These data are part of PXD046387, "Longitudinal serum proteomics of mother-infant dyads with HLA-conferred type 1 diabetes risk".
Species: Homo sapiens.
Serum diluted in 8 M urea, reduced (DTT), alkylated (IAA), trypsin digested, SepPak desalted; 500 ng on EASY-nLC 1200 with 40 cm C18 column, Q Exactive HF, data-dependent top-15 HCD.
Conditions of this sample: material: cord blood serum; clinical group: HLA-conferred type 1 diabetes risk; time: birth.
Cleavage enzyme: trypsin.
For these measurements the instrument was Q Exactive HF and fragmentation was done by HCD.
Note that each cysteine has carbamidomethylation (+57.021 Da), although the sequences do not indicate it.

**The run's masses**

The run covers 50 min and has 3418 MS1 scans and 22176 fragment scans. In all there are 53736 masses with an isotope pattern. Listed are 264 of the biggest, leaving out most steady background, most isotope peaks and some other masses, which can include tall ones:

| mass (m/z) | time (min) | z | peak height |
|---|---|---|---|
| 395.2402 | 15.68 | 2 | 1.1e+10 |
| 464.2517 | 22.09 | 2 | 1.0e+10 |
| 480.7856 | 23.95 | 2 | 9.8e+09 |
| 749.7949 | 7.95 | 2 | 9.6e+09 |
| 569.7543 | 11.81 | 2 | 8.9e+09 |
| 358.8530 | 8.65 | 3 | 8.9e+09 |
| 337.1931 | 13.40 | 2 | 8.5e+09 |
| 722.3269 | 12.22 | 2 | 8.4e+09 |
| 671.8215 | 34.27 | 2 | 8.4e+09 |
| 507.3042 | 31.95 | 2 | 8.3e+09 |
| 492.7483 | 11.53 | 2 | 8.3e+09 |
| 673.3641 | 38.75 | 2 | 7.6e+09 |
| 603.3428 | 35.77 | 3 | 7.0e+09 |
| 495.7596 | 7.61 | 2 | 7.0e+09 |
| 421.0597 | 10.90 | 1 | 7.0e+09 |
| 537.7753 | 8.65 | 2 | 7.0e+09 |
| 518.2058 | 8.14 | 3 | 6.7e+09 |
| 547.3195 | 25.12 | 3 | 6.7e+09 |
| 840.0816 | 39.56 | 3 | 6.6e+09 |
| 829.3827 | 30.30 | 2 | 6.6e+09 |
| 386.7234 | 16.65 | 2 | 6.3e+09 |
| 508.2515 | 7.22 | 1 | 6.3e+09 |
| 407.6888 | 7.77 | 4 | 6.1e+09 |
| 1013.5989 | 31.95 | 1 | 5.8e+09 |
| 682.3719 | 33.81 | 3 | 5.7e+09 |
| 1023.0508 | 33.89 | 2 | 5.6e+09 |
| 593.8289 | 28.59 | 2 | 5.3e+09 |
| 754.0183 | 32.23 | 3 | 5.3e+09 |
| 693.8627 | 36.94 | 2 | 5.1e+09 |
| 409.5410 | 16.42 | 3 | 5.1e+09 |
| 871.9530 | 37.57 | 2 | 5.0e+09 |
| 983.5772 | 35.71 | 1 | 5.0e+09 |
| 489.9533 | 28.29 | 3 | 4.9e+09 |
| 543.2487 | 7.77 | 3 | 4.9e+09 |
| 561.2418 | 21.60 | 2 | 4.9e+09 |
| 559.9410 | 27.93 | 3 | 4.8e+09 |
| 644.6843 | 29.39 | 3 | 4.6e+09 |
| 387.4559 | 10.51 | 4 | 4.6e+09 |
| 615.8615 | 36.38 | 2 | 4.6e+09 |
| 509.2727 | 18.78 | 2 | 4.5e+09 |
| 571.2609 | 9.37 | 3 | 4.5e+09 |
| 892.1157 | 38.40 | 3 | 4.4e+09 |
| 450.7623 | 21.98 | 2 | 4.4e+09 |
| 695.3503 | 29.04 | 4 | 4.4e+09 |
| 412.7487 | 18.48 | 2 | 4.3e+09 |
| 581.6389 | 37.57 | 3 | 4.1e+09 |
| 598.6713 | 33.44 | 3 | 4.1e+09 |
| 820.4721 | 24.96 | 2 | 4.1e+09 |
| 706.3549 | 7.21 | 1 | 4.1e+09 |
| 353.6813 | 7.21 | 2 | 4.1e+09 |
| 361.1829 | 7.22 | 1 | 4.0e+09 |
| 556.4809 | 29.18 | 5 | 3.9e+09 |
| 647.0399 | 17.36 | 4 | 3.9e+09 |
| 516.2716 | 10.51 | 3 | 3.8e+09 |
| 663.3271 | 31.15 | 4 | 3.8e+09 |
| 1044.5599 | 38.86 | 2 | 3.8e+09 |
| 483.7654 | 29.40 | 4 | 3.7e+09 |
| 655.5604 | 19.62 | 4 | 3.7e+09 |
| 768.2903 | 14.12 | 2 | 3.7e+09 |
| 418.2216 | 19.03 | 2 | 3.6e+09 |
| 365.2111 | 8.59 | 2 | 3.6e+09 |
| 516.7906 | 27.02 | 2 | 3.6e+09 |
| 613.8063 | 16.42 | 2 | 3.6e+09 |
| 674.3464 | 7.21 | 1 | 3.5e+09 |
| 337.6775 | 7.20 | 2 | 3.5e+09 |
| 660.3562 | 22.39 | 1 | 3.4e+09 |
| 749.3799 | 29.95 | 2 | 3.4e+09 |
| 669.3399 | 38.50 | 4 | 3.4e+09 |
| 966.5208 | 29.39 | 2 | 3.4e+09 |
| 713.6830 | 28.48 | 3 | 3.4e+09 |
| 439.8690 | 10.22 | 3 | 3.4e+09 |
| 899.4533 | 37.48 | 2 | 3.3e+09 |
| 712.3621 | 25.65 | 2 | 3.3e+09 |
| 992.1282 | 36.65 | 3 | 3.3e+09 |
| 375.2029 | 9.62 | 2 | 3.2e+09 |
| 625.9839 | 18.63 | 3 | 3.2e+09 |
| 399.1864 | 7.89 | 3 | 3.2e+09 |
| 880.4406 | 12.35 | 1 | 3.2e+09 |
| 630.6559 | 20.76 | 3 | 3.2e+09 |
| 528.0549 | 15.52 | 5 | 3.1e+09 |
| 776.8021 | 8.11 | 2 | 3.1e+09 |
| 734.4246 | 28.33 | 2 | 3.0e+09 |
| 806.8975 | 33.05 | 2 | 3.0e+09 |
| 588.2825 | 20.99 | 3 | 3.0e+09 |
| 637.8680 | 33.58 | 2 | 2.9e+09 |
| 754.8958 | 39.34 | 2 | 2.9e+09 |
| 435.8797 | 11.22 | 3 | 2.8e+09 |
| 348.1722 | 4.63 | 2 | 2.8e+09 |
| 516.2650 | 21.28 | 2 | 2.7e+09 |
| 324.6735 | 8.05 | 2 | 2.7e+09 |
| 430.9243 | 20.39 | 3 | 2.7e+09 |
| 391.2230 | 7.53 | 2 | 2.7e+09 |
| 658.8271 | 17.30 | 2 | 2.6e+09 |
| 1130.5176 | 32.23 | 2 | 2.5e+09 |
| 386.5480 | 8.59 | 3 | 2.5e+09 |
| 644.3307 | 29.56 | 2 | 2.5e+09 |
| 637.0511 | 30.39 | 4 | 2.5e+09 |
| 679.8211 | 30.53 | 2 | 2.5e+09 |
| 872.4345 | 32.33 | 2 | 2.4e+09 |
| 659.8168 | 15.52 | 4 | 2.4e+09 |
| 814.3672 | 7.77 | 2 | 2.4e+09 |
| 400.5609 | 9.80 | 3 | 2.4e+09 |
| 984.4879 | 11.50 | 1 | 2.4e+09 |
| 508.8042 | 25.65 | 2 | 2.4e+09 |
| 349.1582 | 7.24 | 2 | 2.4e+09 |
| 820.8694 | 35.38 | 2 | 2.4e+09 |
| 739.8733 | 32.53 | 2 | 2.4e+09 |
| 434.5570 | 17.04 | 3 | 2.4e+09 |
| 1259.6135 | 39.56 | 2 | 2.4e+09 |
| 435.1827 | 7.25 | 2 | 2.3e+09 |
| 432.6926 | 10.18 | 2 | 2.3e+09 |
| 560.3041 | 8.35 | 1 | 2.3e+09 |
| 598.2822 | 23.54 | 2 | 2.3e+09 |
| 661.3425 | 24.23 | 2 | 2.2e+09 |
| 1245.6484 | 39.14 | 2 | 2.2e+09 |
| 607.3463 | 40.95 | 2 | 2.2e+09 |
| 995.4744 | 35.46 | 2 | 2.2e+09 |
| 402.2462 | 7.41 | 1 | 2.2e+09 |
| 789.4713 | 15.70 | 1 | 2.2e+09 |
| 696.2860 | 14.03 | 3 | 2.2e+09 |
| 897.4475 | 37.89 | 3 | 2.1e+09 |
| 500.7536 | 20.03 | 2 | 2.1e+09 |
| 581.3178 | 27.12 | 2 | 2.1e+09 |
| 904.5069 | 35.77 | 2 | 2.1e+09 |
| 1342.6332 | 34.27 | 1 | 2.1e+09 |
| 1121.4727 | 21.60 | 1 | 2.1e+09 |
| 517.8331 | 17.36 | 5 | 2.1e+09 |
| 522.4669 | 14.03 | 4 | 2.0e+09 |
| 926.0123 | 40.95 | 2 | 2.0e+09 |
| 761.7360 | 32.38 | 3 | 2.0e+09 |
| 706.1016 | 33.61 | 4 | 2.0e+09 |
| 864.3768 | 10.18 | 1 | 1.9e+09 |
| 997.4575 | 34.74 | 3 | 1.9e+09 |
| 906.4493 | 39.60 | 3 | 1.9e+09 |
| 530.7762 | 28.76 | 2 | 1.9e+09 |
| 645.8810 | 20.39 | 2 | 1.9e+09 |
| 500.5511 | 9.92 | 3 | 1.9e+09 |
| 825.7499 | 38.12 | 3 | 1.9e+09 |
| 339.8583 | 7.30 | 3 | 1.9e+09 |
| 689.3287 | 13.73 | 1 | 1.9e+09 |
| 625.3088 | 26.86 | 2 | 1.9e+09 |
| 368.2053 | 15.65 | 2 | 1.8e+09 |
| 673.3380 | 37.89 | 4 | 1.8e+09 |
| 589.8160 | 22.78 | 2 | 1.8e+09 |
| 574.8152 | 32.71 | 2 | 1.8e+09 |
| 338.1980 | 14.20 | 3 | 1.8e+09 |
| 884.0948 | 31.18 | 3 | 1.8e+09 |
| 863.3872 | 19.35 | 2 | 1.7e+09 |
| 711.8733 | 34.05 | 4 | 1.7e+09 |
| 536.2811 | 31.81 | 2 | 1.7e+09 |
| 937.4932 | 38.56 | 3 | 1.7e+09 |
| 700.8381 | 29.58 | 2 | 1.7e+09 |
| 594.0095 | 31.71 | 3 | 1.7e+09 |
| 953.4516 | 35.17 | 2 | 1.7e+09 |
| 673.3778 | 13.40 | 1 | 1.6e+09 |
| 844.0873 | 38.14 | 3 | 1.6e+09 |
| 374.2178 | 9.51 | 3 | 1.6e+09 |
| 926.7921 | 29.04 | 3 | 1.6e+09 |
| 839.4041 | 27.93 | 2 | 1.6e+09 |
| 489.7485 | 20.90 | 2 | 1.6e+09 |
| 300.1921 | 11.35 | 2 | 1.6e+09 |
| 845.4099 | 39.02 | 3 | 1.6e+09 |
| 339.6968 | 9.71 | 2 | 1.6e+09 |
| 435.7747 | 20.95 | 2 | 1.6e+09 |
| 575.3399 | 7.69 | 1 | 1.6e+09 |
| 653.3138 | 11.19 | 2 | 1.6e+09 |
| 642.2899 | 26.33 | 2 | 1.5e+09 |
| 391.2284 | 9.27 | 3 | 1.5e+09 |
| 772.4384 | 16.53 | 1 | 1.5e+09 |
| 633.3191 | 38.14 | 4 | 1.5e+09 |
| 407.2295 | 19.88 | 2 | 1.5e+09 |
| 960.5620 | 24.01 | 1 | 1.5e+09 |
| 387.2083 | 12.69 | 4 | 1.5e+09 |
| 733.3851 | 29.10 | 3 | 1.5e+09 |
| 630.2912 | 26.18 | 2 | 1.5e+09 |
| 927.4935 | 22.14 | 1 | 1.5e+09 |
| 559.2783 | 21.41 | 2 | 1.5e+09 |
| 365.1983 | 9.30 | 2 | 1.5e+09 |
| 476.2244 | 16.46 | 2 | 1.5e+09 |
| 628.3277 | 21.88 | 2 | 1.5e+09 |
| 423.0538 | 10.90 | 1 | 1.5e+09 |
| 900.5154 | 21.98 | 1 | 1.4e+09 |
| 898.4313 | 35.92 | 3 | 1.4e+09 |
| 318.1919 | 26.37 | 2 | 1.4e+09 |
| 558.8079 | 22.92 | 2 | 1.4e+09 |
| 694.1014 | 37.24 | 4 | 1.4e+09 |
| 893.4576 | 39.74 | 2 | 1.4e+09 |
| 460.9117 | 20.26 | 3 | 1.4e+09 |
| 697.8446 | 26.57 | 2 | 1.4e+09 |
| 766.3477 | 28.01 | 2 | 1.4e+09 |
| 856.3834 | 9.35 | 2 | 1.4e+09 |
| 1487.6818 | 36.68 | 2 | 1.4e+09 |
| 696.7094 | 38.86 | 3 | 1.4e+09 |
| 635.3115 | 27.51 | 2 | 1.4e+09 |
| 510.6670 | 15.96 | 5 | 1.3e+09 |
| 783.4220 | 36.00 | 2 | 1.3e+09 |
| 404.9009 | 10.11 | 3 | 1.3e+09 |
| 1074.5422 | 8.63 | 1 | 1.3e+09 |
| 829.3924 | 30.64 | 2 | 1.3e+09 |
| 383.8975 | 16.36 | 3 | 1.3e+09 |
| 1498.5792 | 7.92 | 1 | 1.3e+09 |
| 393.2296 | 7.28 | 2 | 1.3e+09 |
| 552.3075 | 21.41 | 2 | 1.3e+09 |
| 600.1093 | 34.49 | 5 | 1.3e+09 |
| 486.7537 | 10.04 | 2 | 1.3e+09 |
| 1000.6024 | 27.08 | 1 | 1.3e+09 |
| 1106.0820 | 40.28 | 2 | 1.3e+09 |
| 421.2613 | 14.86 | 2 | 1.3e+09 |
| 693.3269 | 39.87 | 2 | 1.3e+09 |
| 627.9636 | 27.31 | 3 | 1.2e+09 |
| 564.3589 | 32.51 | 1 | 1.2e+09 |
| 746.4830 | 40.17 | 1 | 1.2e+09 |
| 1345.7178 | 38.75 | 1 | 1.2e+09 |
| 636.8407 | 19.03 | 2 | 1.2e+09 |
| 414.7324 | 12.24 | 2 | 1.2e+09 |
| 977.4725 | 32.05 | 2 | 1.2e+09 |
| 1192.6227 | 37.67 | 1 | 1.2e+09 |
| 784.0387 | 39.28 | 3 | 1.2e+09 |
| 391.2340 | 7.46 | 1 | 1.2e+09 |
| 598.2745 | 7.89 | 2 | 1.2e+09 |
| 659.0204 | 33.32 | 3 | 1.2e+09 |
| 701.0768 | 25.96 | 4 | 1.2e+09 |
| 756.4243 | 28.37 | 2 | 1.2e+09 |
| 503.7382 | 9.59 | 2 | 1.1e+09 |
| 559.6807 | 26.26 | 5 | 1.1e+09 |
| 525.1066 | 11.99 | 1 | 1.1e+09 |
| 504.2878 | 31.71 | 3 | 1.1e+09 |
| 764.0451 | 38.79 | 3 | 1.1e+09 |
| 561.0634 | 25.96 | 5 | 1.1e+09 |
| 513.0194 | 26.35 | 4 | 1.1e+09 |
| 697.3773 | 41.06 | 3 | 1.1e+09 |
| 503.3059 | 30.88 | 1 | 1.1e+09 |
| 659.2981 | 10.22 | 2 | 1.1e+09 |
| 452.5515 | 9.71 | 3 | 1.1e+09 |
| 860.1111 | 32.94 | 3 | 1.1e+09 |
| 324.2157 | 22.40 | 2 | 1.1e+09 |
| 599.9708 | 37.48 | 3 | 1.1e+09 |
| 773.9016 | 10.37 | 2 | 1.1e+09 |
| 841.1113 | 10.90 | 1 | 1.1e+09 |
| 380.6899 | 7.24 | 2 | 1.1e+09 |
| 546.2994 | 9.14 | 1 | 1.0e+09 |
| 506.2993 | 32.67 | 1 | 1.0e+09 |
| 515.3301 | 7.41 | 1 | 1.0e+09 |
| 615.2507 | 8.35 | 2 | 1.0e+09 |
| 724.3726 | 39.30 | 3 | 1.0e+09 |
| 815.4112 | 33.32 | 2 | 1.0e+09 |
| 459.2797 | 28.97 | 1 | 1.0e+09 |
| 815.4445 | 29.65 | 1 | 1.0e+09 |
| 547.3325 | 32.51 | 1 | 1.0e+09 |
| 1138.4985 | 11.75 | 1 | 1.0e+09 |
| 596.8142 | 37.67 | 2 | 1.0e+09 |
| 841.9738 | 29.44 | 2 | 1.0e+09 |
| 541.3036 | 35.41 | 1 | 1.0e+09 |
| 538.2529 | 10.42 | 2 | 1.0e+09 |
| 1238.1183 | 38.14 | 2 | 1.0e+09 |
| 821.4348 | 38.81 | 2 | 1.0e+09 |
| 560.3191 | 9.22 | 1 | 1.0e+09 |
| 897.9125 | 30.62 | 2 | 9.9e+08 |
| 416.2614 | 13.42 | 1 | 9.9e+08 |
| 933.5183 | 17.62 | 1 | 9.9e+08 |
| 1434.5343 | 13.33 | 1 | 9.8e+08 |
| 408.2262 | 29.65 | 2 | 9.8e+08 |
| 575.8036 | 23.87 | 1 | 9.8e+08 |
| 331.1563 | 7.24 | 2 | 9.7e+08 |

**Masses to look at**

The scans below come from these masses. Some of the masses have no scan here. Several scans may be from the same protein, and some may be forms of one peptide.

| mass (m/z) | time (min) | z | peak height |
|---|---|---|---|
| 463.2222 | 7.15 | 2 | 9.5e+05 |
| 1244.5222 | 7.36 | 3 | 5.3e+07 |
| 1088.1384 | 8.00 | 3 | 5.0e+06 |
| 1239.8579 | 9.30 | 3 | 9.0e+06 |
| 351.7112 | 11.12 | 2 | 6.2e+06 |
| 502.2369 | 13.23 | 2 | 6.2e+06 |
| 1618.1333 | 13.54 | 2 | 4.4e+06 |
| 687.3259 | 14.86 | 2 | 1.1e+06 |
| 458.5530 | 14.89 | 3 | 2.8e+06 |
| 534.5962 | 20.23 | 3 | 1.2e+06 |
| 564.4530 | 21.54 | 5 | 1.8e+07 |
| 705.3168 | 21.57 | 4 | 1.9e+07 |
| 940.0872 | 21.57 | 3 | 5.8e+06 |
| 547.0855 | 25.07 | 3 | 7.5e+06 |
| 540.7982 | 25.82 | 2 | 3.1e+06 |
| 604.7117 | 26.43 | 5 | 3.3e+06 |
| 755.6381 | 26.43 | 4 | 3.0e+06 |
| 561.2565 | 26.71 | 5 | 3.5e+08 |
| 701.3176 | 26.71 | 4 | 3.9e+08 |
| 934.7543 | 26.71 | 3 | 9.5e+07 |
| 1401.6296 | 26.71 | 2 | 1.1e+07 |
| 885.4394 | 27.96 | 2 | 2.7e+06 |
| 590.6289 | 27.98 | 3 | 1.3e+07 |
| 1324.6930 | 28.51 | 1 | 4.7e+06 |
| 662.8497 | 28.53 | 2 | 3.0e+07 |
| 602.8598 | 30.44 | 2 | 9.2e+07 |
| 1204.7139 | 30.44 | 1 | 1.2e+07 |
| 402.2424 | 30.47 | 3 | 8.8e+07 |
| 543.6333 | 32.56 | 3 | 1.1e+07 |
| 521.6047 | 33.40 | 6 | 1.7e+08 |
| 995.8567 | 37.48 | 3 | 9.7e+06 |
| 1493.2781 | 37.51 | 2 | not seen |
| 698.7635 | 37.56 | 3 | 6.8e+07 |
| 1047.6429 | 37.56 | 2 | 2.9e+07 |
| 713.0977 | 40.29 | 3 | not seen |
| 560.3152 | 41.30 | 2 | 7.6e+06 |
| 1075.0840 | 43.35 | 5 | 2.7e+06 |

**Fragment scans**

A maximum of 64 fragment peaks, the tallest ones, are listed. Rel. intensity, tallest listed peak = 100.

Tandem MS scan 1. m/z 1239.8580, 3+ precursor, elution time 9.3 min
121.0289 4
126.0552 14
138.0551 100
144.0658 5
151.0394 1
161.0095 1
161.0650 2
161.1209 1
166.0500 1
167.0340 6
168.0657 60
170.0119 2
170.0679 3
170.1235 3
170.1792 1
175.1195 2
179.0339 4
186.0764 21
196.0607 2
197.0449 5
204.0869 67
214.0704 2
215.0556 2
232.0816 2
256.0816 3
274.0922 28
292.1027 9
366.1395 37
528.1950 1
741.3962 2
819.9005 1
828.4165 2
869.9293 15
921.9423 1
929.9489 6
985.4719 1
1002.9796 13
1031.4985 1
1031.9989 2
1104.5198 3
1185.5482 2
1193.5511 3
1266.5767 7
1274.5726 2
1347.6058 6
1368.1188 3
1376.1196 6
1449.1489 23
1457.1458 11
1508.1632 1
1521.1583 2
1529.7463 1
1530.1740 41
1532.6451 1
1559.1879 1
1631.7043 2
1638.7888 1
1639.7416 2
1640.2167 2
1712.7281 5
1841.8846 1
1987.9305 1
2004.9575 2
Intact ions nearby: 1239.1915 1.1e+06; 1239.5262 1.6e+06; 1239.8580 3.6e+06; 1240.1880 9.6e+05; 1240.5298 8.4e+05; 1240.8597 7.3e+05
Top candidate: no confident match

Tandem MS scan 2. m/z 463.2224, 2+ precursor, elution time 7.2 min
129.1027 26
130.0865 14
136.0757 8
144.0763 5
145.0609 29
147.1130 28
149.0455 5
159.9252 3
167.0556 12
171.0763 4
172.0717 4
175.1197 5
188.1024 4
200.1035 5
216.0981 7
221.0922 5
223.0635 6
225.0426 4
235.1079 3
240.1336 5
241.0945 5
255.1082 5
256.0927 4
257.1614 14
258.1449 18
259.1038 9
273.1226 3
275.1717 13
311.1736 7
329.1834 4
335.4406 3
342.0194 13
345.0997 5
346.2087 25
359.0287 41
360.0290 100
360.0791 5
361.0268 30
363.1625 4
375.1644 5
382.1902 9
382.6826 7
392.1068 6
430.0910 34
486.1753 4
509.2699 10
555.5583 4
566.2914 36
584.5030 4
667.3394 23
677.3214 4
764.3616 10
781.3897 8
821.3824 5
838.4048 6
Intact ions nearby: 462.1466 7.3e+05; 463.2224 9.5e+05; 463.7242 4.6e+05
Top candidate: SGNTGYAQK
Probability correct: 99%
Close rivals: n/a
Interpreted peaks: y1 147.1130, y2 275.1717, y3 346.2087, y4 509.2699, y5 566.2914, y6 667.3394, y7 781.3897, y8 838.4048, b2 145.0609, b3 259.1038, y1-H2O 129.1027, y1-NH3 130.0865, y2-H2O 257.1614, y2-NH3 258.1449, y3-NH3 329.1834, y7-NH3 764.3616, y7-H2O++ 382.1902, y7-NH3++ 382.6826, y8-NH3 821.3824, b3-H2O 241.0945, internal GN-CO 144.0763, internal GN 172.0717, internal NT-CO 188.1024, internal AQ 200.1035, internal NT 216.0981, internal GY 221.0922, internal YA 235.1079, immonium Y 136.0757

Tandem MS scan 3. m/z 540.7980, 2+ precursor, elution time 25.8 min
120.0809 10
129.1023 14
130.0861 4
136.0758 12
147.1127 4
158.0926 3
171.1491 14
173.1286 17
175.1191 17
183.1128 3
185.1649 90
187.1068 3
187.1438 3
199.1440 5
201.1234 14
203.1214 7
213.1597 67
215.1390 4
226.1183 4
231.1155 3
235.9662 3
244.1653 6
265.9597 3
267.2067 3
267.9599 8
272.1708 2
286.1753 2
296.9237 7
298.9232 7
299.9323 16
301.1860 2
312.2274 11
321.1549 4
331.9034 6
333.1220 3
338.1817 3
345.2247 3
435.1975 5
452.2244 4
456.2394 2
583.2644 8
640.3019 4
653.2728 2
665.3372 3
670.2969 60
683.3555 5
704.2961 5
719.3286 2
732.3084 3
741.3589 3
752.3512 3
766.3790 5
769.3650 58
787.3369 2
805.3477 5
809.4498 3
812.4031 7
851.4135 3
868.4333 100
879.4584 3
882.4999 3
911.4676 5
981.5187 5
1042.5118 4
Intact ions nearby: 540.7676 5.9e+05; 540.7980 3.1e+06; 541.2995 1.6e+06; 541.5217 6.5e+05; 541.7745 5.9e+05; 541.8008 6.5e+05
Top candidate: VIVVSMNYR
Probability correct: 99%
Close rivals: n/a
Interpreted peaks: y1 175.1191, y2 338.1817, y3 452.2244, y4 583.2644, y5 670.2969, y6 769.3650, y7 868.4333, y8 981.5187, b2 213.1597, b3 312.2274, y1-NH3 158.0926, y2-NH3 321.1549, y3-NH3 435.1975, y5-NH3 653.2728, y7-NH3 851.4135, a2 185.1649, internal VV-CO 171.1491, internal VS 187.1068, internal VV 199.1440, internal VVS 286.1753, internal SMN 333.1220, immonium Y 136.0758
Probable second peptide in the scan: M(ox)RPSTDTITVMVENSHGLR [z=4] - y3 345.2247, y6 683.3555, b7 805.3477, y7 812.4031, y8 911.4676, y9 1042.5118

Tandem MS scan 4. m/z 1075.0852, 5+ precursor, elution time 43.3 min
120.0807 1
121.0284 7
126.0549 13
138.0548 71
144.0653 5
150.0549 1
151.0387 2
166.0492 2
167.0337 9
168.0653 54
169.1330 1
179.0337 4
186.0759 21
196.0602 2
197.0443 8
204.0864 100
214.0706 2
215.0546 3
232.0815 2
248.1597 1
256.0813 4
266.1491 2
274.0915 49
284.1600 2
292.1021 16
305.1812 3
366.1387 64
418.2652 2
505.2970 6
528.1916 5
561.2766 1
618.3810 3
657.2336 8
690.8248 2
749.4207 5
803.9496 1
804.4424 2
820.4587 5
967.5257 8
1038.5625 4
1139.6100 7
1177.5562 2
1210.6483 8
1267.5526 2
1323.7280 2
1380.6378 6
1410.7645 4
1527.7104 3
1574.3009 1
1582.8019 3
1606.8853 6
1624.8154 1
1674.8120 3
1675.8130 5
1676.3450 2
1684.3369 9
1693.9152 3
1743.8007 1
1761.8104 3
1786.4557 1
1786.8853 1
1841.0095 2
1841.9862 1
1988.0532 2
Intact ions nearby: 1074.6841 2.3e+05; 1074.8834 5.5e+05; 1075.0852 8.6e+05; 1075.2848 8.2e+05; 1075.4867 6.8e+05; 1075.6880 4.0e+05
Top candidate: not identified

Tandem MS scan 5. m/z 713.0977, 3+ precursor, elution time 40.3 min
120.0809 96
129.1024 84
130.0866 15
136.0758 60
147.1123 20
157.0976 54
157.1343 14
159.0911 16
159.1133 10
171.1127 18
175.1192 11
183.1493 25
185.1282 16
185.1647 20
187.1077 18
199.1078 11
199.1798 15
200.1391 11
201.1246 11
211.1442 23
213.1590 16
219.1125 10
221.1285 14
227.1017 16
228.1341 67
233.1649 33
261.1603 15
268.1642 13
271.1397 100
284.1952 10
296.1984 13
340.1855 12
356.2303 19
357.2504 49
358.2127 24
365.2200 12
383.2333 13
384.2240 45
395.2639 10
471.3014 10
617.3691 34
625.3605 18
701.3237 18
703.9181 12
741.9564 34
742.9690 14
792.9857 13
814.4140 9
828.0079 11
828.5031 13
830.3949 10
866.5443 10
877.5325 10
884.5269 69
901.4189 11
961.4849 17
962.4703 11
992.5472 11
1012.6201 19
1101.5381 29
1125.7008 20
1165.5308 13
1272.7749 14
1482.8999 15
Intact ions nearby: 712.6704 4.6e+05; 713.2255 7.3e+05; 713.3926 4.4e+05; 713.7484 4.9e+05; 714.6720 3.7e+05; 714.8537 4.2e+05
Top candidate: (carb)-LNLVATPLFLKPGIPYPIK
Probability correct: 90%
Close rivals: n/a
Interpreted peaks: y1 147.1123, y3 357.2504, y5 617.3691, y8 884.5269, y9 1012.6201, y10 1125.7008, y11 1272.7749, y13 1482.8999, y13++ 741.9564, y15++ 828.0079, y16++ 877.5325, b1 157.0976, b2 271.1397, b3 384.2240, y1-NH3 130.0866, a1 129.1024, a3 356.2303, internal VA 171.1127, internal PL-CO 183.1493, internal LV-CO 185.1647, internal TP 199.1078, internal NL-CO 200.1391, internal PL 211.1442, internal LV 213.1590, internal NL 228.1341, internal LF-CO 233.1649, internal LF 261.1603, internal PGI 268.1642, internal LVA 284.1952, internal PLF 358.2127, internal PGIP 365.2200, immonium F 120.0809, immonium Y 136.0758, y15++ isotope 828.5031

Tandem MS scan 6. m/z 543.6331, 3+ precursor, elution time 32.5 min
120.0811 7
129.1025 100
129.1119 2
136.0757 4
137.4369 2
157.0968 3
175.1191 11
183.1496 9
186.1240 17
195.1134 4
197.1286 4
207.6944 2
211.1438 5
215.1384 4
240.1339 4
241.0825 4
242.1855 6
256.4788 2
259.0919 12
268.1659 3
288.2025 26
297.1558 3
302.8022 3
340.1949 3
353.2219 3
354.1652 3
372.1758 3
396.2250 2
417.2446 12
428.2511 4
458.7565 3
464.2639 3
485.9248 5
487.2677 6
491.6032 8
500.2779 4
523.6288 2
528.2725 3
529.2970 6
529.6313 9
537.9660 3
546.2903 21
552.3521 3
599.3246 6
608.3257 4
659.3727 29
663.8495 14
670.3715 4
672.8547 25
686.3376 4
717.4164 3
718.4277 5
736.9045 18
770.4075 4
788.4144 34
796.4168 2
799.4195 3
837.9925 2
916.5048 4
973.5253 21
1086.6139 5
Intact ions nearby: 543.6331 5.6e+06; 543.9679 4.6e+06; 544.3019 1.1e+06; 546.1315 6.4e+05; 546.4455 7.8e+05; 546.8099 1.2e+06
Top candidate: KWDILGKSLEFHR
Probability correct: 95%
Close rivals: n/a
Interpreted peaks: y1 175.1191, y6 788.4144, y7 916.5048, y7++ 458.7565, y8 973.5253, y8++ 487.2677, y9 1086.6139, b11++ 659.3727, y6-H2O 770.4075, prec-NH3+++ 537.9660, immonium F 120.0811

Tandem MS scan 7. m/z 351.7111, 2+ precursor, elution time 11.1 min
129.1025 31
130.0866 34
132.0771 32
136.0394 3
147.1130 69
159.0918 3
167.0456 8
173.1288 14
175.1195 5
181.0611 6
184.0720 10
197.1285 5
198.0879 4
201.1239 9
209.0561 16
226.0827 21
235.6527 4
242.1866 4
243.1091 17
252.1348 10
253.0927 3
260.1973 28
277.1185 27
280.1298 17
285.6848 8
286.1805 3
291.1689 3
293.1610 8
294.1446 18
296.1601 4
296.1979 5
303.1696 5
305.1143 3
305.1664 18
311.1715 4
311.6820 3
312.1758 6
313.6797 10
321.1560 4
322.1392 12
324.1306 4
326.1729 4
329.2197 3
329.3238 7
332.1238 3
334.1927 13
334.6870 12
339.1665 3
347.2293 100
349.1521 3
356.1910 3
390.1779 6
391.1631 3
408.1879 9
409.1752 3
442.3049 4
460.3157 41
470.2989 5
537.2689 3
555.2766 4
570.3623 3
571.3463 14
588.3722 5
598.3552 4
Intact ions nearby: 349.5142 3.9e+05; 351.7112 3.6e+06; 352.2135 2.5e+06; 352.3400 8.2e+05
Top candidate: QLGGSLK
Probability correct: 75%
Close rivals: anything else (25%)
Interpreted peaks: y1 147.1130, y2 260.1973, y3 347.2293, b4 356.1910, y1-H2O 129.1025, y1-NH3 130.0866, y2-H2O 242.1866, y3-H2O 329.2197, b4-NH3 339.1665

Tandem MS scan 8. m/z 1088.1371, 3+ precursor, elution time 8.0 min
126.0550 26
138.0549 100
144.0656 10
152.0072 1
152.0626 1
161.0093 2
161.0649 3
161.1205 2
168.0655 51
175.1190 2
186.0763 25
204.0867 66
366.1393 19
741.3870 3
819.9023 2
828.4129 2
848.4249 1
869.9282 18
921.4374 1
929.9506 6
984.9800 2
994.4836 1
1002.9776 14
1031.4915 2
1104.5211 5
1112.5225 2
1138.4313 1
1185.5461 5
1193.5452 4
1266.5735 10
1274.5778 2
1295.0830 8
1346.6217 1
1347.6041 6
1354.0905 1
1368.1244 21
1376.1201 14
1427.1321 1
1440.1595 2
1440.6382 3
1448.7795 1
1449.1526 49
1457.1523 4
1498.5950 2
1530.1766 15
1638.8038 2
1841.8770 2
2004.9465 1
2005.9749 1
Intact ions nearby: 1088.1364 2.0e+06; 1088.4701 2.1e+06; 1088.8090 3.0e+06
Top candidate: unassigned

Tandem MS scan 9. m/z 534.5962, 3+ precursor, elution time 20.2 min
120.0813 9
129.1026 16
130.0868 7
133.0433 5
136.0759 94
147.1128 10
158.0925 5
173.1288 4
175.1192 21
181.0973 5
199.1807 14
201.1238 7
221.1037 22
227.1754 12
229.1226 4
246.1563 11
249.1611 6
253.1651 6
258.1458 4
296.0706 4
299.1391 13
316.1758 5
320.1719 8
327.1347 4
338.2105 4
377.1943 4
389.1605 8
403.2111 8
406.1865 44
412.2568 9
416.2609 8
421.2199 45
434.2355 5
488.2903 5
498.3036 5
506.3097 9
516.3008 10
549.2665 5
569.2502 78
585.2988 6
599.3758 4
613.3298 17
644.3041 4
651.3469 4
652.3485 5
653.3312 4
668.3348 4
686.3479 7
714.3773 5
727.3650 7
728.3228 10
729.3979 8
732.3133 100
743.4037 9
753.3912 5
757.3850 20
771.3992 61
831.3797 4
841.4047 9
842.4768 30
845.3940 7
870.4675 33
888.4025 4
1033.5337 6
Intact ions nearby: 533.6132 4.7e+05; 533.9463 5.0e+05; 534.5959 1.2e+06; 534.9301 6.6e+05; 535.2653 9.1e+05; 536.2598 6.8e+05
Top candidate: LRAEDTAIYYCAR
Probability correct: 99%
Close rivals: n/a
Interpreted peaks: y1 175.1192, y2 246.1563, y3 406.1865, y4 569.2502, y5 732.3133, y6 845.3940, b5 585.2988, b6 686.3479, b7 757.3850, b8 870.4675, b9 1033.5337, y1-NH3 158.0925, y3-NH3 389.1605, b2-NH3 253.1651, b6-H2O 668.3348, a8 842.4768, internal YY-CO 299.1391, internal YY 327.1347, immonium C(cam) 133.0433, immonium Y 136.0759

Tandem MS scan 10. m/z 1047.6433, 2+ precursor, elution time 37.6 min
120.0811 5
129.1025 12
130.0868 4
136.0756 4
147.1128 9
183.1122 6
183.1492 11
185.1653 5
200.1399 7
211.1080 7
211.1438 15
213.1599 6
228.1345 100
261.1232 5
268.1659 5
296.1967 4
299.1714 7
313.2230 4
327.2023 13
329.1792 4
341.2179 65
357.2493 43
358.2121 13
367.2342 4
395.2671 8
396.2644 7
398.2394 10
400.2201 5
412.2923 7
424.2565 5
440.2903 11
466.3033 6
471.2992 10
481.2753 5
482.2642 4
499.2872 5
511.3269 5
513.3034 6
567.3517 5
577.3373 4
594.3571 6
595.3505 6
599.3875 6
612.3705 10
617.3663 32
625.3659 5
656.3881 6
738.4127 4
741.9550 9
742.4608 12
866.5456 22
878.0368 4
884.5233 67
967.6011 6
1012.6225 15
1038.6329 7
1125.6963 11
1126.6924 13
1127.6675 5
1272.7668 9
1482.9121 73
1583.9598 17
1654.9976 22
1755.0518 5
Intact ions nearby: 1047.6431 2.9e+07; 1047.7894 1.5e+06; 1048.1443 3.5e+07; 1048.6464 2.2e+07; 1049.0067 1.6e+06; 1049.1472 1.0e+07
Relative to scan 5, the neutral mass is about 43.00 Da lighter. The peaks in common include scan 5's y3, y5, y8, y9, y10, y11, y13 and y13++. Shifted by that mass: that scan's b2 to 228.1345, b3 to 341.2179.
Top candidate: LNLVATPLFLKPGIPYPIK
Probability correct: 99%
Close rivals: n/a
Interpreted peaks: y1 147.1128, y3 357.2493, y5 617.3663, y8 884.5233, y9 1012.6225, y10 1125.6963, y11 1272.7668, y13 1482.9121, y13++ 741.9550, y14 1583.9598, y15 1654.9976, b2 228.1345, b3 341.2179, b4 440.2903, b5 511.3269, b6 612.3705, y1-H2O 129.1025, y1-NH3 130.0868, b2-NH3 211.1080, b6-H2O 594.3571, b6-NH3 595.3505, a2 200.1399, a3 313.2230, a4 412.2923, prec-H2O++ 1038.6329, internal PL-CO 183.1492, internal LV-CO 185.1653, internal PL 211.1438, internal LV 213.1599, internal PY 261.1232, internal PGI 268.1659, internal NLV 327.2023, internal PLF 358.2121, internal NLVA 398.2394, internal PLFL 471.2992, internal PLFLK 599.3875, immonium F 120.0811, immonium Y 136.0756, y13++ isotope 742.4608, y10 isotope 1126.6924

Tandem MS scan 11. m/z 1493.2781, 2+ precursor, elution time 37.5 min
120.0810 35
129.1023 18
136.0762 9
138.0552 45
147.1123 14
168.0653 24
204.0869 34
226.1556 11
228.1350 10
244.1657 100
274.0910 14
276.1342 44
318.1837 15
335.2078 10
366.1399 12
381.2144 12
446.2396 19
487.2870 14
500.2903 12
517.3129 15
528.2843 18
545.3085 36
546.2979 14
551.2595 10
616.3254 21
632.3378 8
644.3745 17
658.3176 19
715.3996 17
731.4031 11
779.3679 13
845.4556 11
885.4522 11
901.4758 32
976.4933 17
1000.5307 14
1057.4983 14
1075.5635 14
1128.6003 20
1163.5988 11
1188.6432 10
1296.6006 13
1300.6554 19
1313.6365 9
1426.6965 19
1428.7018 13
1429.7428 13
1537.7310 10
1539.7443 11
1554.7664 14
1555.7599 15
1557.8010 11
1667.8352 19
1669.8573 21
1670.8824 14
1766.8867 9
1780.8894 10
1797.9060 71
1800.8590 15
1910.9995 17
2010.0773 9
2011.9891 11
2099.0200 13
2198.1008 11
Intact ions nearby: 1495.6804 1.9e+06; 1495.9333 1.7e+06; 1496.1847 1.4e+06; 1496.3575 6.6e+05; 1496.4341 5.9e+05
Top candidate: GLFQVVSGGMVLQLQQGDQVWVEKDPK
Probability correct: 99%
Close rivals: n/a
Interpreted peaks: y1 147.1123, y2 244.1657, y4 487.2870, y5 616.3254, y6 715.3996, y7 901.4758, y8 1000.5307, y9 1128.6003, y11 1300.6554, y12 1428.7018, y14 1669.8573, y15 1797.9060, y16 1910.9995, y17 2010.0773, y19 2198.1008, b3 318.1837, b4 446.2396, b5 545.3085, b6 644.3745, b7 731.4031, b9 845.4556, b10 976.4933, b11 1075.5635, b12 1188.6432, y1-H2O 129.1023, y2-H2O 226.1556, y13-NH3 1539.7443, y15-NH3 1780.8894, b5-NH3 528.2843, a5 517.3129, internal QV 228.1350, internal FQ 276.1342, immonium F 120.0810

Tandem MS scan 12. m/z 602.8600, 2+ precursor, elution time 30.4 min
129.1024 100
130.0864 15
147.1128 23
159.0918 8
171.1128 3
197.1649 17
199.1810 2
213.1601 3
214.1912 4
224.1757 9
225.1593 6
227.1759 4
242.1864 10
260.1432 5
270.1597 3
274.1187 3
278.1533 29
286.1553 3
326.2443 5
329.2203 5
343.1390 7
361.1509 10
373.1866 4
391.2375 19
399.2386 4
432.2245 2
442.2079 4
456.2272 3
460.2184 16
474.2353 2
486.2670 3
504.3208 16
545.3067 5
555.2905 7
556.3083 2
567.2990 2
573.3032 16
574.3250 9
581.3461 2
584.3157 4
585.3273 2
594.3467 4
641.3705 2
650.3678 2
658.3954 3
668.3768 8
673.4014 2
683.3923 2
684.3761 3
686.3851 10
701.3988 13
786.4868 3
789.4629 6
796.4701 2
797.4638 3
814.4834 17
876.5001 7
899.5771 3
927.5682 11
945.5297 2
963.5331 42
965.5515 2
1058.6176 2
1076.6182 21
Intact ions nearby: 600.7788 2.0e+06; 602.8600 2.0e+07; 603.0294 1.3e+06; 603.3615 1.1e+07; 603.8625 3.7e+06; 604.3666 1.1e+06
Top candidate: KLSSWVLLMK
Probability correct: 99%
Close rivals: n/a
Interpreted peaks: y1 147.1128, y2 278.1533, y3 391.2375, y4 504.3208, y6 789.4629, y7 876.5001, y8 963.5331, y9 1076.6182, b2 242.1864, b3 329.2203, b6 701.3988, b7 814.4834, b8 927.5682, y1-H2O 129.1024, y1-NH3 130.0864, y2-H2O 260.1432, y8-H2O 945.5297, b2-H2O 224.1757, b2-NH3 225.1593, b5-H2O 584.3157, b6-H2O 683.3923, b6-NH3 684.3761, b7-H2O 796.4701, b7-NH3 797.4638, a2 214.1912, a6 673.4014, a7 786.4868, a8 899.5771, prec-NH3++ 594.3467, internal LL-CO 199.1810, internal VL 213.1601, internal LL 227.1759, internal SW 274.1187, internal WV 286.1553, internal VLL 326.2443, internal SSW-H2O 343.1390, internal SSW 361.1509, internal SWV 373.1866, internal WVL 399.2386, internal SSWV 460.2184, internal LSSW 474.2353, immonium W 159.0918

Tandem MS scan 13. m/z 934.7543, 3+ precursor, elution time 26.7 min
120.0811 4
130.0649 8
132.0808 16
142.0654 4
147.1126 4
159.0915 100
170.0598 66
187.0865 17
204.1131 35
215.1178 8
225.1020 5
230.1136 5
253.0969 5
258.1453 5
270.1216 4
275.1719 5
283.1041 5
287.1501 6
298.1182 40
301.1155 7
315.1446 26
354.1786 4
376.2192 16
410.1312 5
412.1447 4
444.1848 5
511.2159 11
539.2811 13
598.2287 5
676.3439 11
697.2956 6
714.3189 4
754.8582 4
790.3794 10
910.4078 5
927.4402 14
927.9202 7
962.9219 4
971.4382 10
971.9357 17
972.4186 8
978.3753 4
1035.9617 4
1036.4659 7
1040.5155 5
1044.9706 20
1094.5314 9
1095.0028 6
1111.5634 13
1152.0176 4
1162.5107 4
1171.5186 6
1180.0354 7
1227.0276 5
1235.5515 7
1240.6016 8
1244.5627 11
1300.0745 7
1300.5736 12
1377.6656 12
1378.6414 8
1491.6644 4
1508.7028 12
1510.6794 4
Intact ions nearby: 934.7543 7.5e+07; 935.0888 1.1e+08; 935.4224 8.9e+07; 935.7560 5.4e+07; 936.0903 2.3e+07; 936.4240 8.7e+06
Top candidate: WQEGNVFSCSVMHEALHNHYTQK
Probability correct: 99%
Close rivals: n/a
Interpreted peaks: y1 147.1126, y2 275.1719, y3 376.2192, y4 539.2811, y5 676.3439, y6 790.3794, y7 927.4402, y8 1040.5155, y9 1111.5634, y10 1240.6016, y11 1377.6656, y12 1508.7028, y12++ 754.8582, y15++ 927.9202, y16++ 971.4382, y17++ 1044.9706, y20++ 1180.0354, y21++ 1244.5627, b2 315.1446, b3 444.1848, b6 714.3189, y2-NH3 258.1453, y7-NH3 910.4078, y9-NH3 1094.5314, y12-NH3 1491.6644, y16-NH3++ 962.9219, y17-H2O++ 1035.9617, y17-NH3++ 1036.4659, y20-NH3++ 1171.5186, y21-H2O++ 1235.5515, y22-NH3++ 1300.0745, b2-NH3 298.1182, b5-NH3 598.2287, b6-NH3 697.2956, a2 287.1501, internal TQ 230.1136, internal EGN-H2O 283.1041, internal EGN 301.1155, immonium F 120.0811, immonium W 159.0915, y16++ isotope 971.9357, y22-NH3++ isotope 1300.5736

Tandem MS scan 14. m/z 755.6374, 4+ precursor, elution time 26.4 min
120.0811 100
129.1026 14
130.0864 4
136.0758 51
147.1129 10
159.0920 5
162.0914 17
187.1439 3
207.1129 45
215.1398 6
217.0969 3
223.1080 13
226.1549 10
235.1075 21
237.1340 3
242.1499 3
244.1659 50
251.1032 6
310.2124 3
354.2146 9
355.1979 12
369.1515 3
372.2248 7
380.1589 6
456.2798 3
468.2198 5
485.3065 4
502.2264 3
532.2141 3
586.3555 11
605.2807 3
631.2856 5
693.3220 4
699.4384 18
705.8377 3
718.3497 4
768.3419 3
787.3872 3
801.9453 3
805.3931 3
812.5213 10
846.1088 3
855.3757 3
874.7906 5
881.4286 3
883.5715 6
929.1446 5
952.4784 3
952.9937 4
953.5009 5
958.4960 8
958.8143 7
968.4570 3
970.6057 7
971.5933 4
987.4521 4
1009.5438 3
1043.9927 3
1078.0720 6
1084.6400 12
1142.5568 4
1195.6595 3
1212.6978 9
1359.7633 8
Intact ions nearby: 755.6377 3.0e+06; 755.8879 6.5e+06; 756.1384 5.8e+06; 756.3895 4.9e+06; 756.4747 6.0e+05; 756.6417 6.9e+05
Top candidate: FSYSSGHVHLSSENKFQNSAILTIQPK
Probability correct: 99%
Close rivals: n/a
Interpreted peaks: y1 147.1129, y2 244.1659, y3 372.2248, y4 485.3065, y5 586.3555, y6 699.4384, y7 812.5213, y8 883.5715, y9 970.6057, y10 1084.6400, y11 1212.6978, y12 1359.7633, y17++ 952.9937, y18++ 1009.5438, y19++ 1078.0720, y24+++ 874.7906, y25+++ 929.1446, b2 235.1075, b17++ 968.4570, b26+++ 958.4960, y1-H2O 129.1026, y1-NH3 130.0864, y2-H2O 226.1549, y3-H2O 354.2146, y3-NH3 355.1979, y11-NH3 1195.6595, b2-H2O 217.0969, b3-H2O 380.1589, a2 207.1129, internal LT-CO 187.1439, internal LT 215.1398, internal SY-CO 223.1080, internal HV 237.1340, internal IQ 242.1499, internal SY 251.1032, internal SSGH 369.1515, internal LTIQ 456.2798, immonium F 120.0811, immonium Y 136.0758, y17++ isotope 953.5009

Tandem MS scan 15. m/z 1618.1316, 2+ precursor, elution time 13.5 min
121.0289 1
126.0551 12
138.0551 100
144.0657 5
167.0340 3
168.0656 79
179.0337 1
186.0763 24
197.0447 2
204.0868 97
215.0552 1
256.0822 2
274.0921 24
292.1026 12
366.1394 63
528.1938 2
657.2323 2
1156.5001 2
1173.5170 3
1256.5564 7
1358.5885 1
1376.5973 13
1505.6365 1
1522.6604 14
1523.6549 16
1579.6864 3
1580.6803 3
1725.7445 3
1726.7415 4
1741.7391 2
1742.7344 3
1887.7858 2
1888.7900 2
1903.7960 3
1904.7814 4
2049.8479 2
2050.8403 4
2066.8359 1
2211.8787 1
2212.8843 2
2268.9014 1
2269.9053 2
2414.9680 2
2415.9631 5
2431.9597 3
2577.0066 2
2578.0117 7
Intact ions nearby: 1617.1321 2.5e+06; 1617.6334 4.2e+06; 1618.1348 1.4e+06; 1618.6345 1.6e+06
Top candidate: unknown

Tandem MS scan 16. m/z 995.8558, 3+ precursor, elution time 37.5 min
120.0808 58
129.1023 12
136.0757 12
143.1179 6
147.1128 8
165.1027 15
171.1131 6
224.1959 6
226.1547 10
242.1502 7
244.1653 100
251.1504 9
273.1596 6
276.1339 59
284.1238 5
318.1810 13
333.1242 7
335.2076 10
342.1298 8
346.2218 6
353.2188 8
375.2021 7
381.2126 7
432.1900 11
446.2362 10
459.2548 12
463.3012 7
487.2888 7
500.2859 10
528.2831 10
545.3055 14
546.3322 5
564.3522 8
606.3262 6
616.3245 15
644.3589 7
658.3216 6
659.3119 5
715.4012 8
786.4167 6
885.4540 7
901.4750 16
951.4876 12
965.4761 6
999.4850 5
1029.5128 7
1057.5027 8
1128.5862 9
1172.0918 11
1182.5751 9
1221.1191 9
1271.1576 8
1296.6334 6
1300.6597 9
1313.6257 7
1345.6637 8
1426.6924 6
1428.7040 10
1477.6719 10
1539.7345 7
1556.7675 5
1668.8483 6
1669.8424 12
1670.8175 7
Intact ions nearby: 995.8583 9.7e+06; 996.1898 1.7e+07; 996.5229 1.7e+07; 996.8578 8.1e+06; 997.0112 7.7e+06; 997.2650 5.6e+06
The same neutral mass as scan 11, in a different charge state and at about the same time. Recurring here: that scan's y4, y5, y6, y7, y9, y11, y12 and y14.
Top candidate: GLFQVVSGGMVLQLQQGDQVWVEKDPK
Probability correct: 99%
Close rivals: n/a
Interpreted peaks: y1 147.1128, y2 244.1653, y4 487.2888, y5 616.3245, y6 715.4012, y7 901.4750, y9 1128.5862, y11 1300.6597, y12 1428.7040, y13 1556.7675, y14 1669.8424, y22++ 1221.1191, b2 171.1131, b3 318.1810, b4 446.2362, b5 545.3055, y1-H2O 129.1023, y2-H2O 226.1547, y13-NH3 1539.7345, b5-NH3 528.2831, b16-NH3 1668.8483, a2 143.1179, internal LQ 242.1502, internal FQ 276.1339, internal SGGM 333.1242, internal FQV 375.2021, immonium F 120.0808

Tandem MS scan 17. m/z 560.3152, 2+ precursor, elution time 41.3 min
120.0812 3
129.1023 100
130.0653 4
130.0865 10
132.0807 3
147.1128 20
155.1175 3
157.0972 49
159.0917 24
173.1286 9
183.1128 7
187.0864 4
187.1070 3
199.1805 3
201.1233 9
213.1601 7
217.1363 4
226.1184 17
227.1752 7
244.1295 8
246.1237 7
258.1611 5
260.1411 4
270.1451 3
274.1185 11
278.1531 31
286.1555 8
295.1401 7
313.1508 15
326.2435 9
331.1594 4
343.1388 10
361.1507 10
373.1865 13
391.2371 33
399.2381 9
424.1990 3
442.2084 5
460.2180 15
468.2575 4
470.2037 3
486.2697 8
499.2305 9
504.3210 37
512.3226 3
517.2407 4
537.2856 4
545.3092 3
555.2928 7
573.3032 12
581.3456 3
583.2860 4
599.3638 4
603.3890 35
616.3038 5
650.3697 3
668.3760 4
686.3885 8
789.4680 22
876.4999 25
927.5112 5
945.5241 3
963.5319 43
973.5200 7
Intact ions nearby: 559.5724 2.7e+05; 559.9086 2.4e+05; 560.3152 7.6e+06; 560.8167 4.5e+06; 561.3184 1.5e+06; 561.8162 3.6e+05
Compared with scan 12, the neutral mass is about 85.09 Da lighter. The peaks in common include that scan's y1, y2, y3, y4, y6, y7 and y8. Shifted by that mass: scan 12's b2 to 157.0972 (b1 here), b3 to 244.1295 (b2 here), b6 to 616.3038 (b5 here).
Top candidate: (carb)-LSSWVLLMK
Probability correct: 90%
Close rivals: n/a
Interpreted peaks: y1 147.1128, y2 278.1531, y3 391.2371, y4 504.3210, y5 603.3890, y6 789.4680, y7 876.4999, y8 963.5319, b1 157.0972, b2 244.1295, b3 331.1594, b4 517.2407, b5 616.3038, b8 973.5200, y1-NH3 130.0865, y2-H2O 260.1411, y8-H2O 945.5241, b2-H2O 226.1184, b3-H2O 313.1508, b4-H2O 499.2305, a1 129.1023, internal LL-CO 199.1805, internal VL 213.1601, internal LL 227.1752, internal SW-CO 246.1237, internal WV-CO 258.1611, internal SW 274.1185, internal WV 286.1555, internal VLL 326.2435, internal SSW-H2O 343.1388, internal SSW 361.1507, internal SWV 373.1865, internal WVL 399.2381, internal SSWV 460.2180, internal SWVL 486.2697, internal WVLL 512.3226, immonium W 159.0917

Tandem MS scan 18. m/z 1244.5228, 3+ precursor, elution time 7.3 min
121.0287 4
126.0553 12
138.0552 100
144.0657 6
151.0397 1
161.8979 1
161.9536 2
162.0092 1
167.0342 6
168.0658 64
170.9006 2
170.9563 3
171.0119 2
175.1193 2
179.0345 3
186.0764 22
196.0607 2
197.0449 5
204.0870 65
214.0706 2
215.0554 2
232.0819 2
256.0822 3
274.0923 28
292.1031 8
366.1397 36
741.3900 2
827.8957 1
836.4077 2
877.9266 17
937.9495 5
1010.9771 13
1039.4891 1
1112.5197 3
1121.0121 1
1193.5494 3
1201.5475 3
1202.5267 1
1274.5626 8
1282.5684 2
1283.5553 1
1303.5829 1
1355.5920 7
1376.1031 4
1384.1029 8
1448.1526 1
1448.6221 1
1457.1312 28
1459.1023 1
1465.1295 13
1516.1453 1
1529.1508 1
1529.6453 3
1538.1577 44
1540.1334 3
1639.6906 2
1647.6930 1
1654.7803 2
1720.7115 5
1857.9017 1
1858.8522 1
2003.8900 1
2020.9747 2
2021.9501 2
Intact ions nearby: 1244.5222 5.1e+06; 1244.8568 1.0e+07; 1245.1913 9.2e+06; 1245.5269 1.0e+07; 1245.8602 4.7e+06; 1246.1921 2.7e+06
Top candidate: none found

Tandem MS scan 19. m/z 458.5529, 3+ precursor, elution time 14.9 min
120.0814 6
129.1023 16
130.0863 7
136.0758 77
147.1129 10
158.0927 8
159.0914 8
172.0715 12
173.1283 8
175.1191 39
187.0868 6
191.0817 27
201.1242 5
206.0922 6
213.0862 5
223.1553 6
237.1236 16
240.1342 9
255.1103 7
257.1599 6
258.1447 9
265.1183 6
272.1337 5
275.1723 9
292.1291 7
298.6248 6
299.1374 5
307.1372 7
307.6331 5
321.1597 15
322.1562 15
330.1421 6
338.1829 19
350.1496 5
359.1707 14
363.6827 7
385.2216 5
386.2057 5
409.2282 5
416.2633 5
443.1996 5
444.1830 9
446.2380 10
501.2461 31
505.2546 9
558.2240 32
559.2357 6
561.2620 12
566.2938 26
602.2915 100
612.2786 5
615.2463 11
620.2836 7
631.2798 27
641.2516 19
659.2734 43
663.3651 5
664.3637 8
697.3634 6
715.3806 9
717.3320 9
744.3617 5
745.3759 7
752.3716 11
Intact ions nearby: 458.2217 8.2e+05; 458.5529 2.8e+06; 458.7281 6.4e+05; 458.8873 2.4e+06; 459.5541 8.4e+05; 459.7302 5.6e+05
Top candidate: DRDGNTLTYYR
Probability correct: 99%
Close rivals: n/a
Interpreted peaks: y1 175.1191, y2 338.1829, y3 501.2461, y4 602.2915, y5 715.3806, b2 272.1337, b4 444.1830, b5 558.2240, b6 659.2734, b6++ 330.1421, y1-NH3 158.0927, y2-NH3 321.1597, y5-H2O 697.3634, b2-NH3 255.1103, a3 359.1707, a6 631.2798, internal GN 172.0715, internal TY-CO 237.1236, internal TY 265.1183, internal GNTL 386.2057, internal RDGN 443.1996, immonium Y 136.0758

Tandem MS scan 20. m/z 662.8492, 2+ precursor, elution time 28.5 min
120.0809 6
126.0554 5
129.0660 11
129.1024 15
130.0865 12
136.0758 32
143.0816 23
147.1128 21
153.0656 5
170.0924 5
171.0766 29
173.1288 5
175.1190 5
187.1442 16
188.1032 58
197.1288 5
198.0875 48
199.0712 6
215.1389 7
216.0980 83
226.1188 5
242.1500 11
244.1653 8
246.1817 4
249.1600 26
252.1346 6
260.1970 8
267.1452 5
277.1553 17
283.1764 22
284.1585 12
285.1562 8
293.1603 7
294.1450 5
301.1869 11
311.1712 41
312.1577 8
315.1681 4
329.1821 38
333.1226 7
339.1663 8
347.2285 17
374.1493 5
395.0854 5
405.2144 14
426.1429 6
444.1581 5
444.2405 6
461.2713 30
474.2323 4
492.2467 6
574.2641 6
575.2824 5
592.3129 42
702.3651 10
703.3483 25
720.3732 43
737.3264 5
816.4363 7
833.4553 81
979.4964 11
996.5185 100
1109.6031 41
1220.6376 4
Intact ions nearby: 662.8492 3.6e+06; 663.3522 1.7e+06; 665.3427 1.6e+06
Top candidate: NTLYLQMNSLK
Probability correct: 99%
Close rivals: n/a
Interpreted peaks: y1 147.1128, y2 260.1970, y3 347.2285, y4 461.2713, y5 592.3129, y6 720.3732, y7 833.4553, y8 996.5185, y9 1109.6031, b2 216.0980, b3 329.1821, b4 492.2467, y1-H2O 129.1024, y1-NH3 130.0865, y4-NH3 444.2405, y5-NH3 575.2824, y6-H2O 702.3651, y6-NH3 703.3483, y7-NH3 816.4363, y8-NH3 979.4964, b2-H2O 198.0875, b2-NH3 199.0712, b3-H2O 311.1712, b3-NH3 312.1577, b4-H2O 474.2323, a2 188.1032, a3 301.1869, internal TL-CO 187.1442, internal TL-H2O 197.1288, internal TL 215.1389, internal LQ 242.1500, internal LY-CO 249.1600, internal LY 277.1553, internal NSL 315.1681, internal MNS 333.1226, internal QMN 374.1493, internal YLQ 405.2144, immonium Y 136.0758

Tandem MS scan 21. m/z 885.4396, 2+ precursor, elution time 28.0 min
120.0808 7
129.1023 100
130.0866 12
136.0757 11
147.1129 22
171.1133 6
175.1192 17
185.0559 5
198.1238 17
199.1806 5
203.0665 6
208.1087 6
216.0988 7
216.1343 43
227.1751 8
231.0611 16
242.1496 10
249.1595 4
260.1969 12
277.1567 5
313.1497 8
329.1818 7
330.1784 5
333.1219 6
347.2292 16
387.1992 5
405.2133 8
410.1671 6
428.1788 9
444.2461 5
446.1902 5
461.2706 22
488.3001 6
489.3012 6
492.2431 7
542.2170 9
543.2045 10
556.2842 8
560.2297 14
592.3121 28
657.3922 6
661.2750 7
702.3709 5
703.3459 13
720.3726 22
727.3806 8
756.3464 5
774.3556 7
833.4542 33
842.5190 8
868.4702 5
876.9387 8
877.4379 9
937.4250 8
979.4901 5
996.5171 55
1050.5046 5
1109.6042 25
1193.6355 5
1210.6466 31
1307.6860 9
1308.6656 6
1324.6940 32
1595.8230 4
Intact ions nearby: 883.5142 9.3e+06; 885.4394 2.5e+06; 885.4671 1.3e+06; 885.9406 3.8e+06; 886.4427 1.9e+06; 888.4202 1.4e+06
Against scan 20, this peptide measures about 445.18 Da heavier. Recurring here: that scan's y2, y3, y4, y5, y6, y7, y8 and y9. Moved by the same mass: that scan's b2 to 661.2750 (b6 here), b3 to 774.3556 (b7 here), b4 to 937.4250 (b8 here).
Top candidate: DDSKNTLYLQMNSLK
Probability correct: 99%
Close rivals: n/a
Interpreted peaks: y1 147.1129, y2 260.1969, y3 347.2292, y4 461.2706, y5 592.3121, y6 720.3726, y7 833.4542, y8 996.5171, y9 1109.6042, y10 1210.6466, y11 1324.6940, b2 231.0611, b4 446.1902, b5 560.2297, b6 661.2750, b7 774.3556, b8 937.4250, b9 1050.5046, y1-H2O 129.1023, y1-NH3 130.0866, y4-NH3 444.2461, y6-NH3 703.3459, y8-NH3 979.4901, y10-NH3 1193.6355, b4-H2O 428.1788, b5-H2O 542.2170, b5-NH3 543.2045, b7-H2O 756.3464, a2 203.0665, internal SK-H2O 198.1238, internal NT 216.0988, internal SK 216.1343, internal LQ 242.1496, internal LY-CO 249.1595, internal LY 277.1567, internal NTL 329.1818, internal SKN 330.1784, internal MNS 333.1219, internal YLQ 405.2133, internal NTLY 492.2431, immonium Y 136.0757

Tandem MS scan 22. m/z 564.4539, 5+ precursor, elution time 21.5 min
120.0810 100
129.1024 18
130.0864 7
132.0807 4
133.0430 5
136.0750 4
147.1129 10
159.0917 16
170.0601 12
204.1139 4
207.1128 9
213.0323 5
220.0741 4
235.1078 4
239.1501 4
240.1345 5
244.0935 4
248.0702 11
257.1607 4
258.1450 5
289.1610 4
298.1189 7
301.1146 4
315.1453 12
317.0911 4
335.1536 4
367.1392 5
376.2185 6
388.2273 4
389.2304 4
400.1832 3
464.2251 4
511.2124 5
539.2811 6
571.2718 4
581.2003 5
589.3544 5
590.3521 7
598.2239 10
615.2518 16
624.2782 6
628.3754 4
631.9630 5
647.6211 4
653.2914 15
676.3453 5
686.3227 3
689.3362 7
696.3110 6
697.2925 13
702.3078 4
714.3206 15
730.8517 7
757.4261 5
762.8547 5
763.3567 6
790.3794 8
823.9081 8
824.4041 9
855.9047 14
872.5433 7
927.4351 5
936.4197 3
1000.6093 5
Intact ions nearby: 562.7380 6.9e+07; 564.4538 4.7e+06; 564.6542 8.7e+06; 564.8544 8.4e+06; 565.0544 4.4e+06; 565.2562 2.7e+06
Against scan 13, this peptide measures about 15.99 Da heavier. Recurring here: that scan's b2, b6, y1, y3, y4, y5, y6 and y7. Shifted by that mass, divided by the ion's charge: that scan's y12++ to 762.8547.
Top candidate: WQEGNVFSCSVM(ox)HEALHNHYTQK
Probability correct: 99%
Close rivals: n/a
Interpreted peaks: y1 147.1129, y3 376.2185, y4 539.2811, y5 676.3453, y6 790.3794, y7 927.4351, y7++ 464.2251, y11++ 689.3362, y12++ 762.8547, y14++ 855.9047, y15+++ 624.2782, y16+++ 653.2914, b2 315.1453, b5 615.2518, b6 714.3206, y1-H2O 129.1024, y1-NH3 130.0864, y2-H2O 257.1607, y2-NH3 258.1450, y12-CH4SO++ 730.8517, y14-CH4SO++ 823.9081, b2-NH3 298.1189, b5-NH3 598.2239, b6-H2O 696.3110, b6-NH3 697.2925, a6 686.3227, internal FS-CO 207.1128, internal SC-CO 220.0741, internal FS 235.1078, internal SC 248.0702, internal EGN 301.1146, internal EGNV 400.1832, immonium F 120.0810, immonium C(cam) 133.0430, immonium Y 136.0750, immonium W 159.0917, y12++ isotope 763.3567, y14-CH4SO++ isotope 824.4041

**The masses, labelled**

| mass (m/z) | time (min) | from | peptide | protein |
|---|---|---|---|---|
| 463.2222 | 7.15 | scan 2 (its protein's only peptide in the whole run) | SGNTGYAQK | IGHV1-8 (rests on one peptide) |
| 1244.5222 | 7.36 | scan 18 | unassigned | - |
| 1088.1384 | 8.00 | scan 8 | unassigned | - |
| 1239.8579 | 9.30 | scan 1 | unassigned | - |
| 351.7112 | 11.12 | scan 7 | QLGGSLK (uncertain) | - |
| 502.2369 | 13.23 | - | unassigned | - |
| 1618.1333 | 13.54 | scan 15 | unassigned | - |
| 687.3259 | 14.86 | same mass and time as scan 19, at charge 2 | DRDGNTLTYYR | C9 |
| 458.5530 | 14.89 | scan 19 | DRDGNTLTYYR | C9 |
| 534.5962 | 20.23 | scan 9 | LRAEDTAIYYCAR | - |
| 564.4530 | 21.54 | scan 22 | WQEGNVFSCSVM(ox)HEALHNHYTQK | IGHG4 |
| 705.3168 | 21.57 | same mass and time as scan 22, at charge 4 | WQEGNVFSCSVM(ox)HEALHNHYTQK | IGHG4 |
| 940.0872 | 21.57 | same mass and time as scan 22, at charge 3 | WQEGNVFSCSVM(ox)HEALHNHYTQK | IGHG4 |
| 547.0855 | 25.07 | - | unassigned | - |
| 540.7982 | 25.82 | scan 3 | VIVVSMNYR | BCHE |
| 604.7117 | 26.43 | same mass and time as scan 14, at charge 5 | FSYSSGHVHLSSENKFQNSAILTIQPK | C5 |
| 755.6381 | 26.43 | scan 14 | FSYSSGHVHLSSENKFQNSAILTIQPK | C5 |
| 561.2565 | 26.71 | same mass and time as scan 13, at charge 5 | WQEGNVFSCSVMHEALHNHYTQK | IGHG4 |
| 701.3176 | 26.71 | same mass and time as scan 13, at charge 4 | WQEGNVFSCSVMHEALHNHYTQK | IGHG4 |
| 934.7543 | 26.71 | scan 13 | WQEGNVFSCSVMHEALHNHYTQK | IGHG4 |
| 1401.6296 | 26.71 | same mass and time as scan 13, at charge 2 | WQEGNVFSCSVMHEALHNHYTQK | IGHG4 |
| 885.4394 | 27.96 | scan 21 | DDSKNTLYLQMNSLK | IGHV3-15 |
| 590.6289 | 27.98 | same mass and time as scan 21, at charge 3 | DDSKNTLYLQMNSLK | IGHV3-15 |
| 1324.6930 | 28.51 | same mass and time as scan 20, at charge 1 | NTLYLQMNSLK | IGHV3-15 |
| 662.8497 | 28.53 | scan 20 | NTLYLQMNSLK | IGHV3-15 |
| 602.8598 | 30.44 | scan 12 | KLSSWVLLMK | SERPINA1 |
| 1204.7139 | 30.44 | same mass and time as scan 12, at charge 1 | KLSSWVLLMK | SERPINA1 |
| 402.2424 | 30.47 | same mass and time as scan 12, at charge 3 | KLSSWVLLMK | SERPINA1 |
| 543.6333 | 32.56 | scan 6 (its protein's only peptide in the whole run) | KWDILGKSLEFHR | MCF2L2 (rests on one peptide) |
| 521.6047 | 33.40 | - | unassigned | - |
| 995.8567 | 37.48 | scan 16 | GLFQVVSGGMVLQLQQGDQVWVEKDPK | C1QA |
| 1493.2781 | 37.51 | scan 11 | GLFQVVSGGMVLQLQQGDQVWVEKDPK | C1QA |
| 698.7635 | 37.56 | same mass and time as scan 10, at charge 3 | LNLVATPLFLKPGIPYPIK | C5 |
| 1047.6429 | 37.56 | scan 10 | LNLVATPLFLKPGIPYPIK | C5 |
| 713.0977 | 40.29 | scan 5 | (carb)-LNLVATPLFLKPGIPYPIK | C5 |
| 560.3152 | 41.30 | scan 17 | (carb)-LSSWVLLMK | SERPINA1 |
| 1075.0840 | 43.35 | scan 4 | unassigned | - |

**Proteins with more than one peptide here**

- Scans 5, 10 and 14: 2 peptides of Complement C5 (C5, P01031). These scans cover residues 64-90 and 354-372 of its 1676 residues.
- Scans 12 and 17: 2 peptides of Alpha-1-antitrypsin (SERPINA1, P01009). These scans cover residues 258-267 of its 418 residues.
- Scans 20 and 21: 2 peptides of Immunoglobulin heavy variable 3-15 (IGHV3-15, A0A0B4J1V0). These scans cover residues 94-108 of its 119 residues.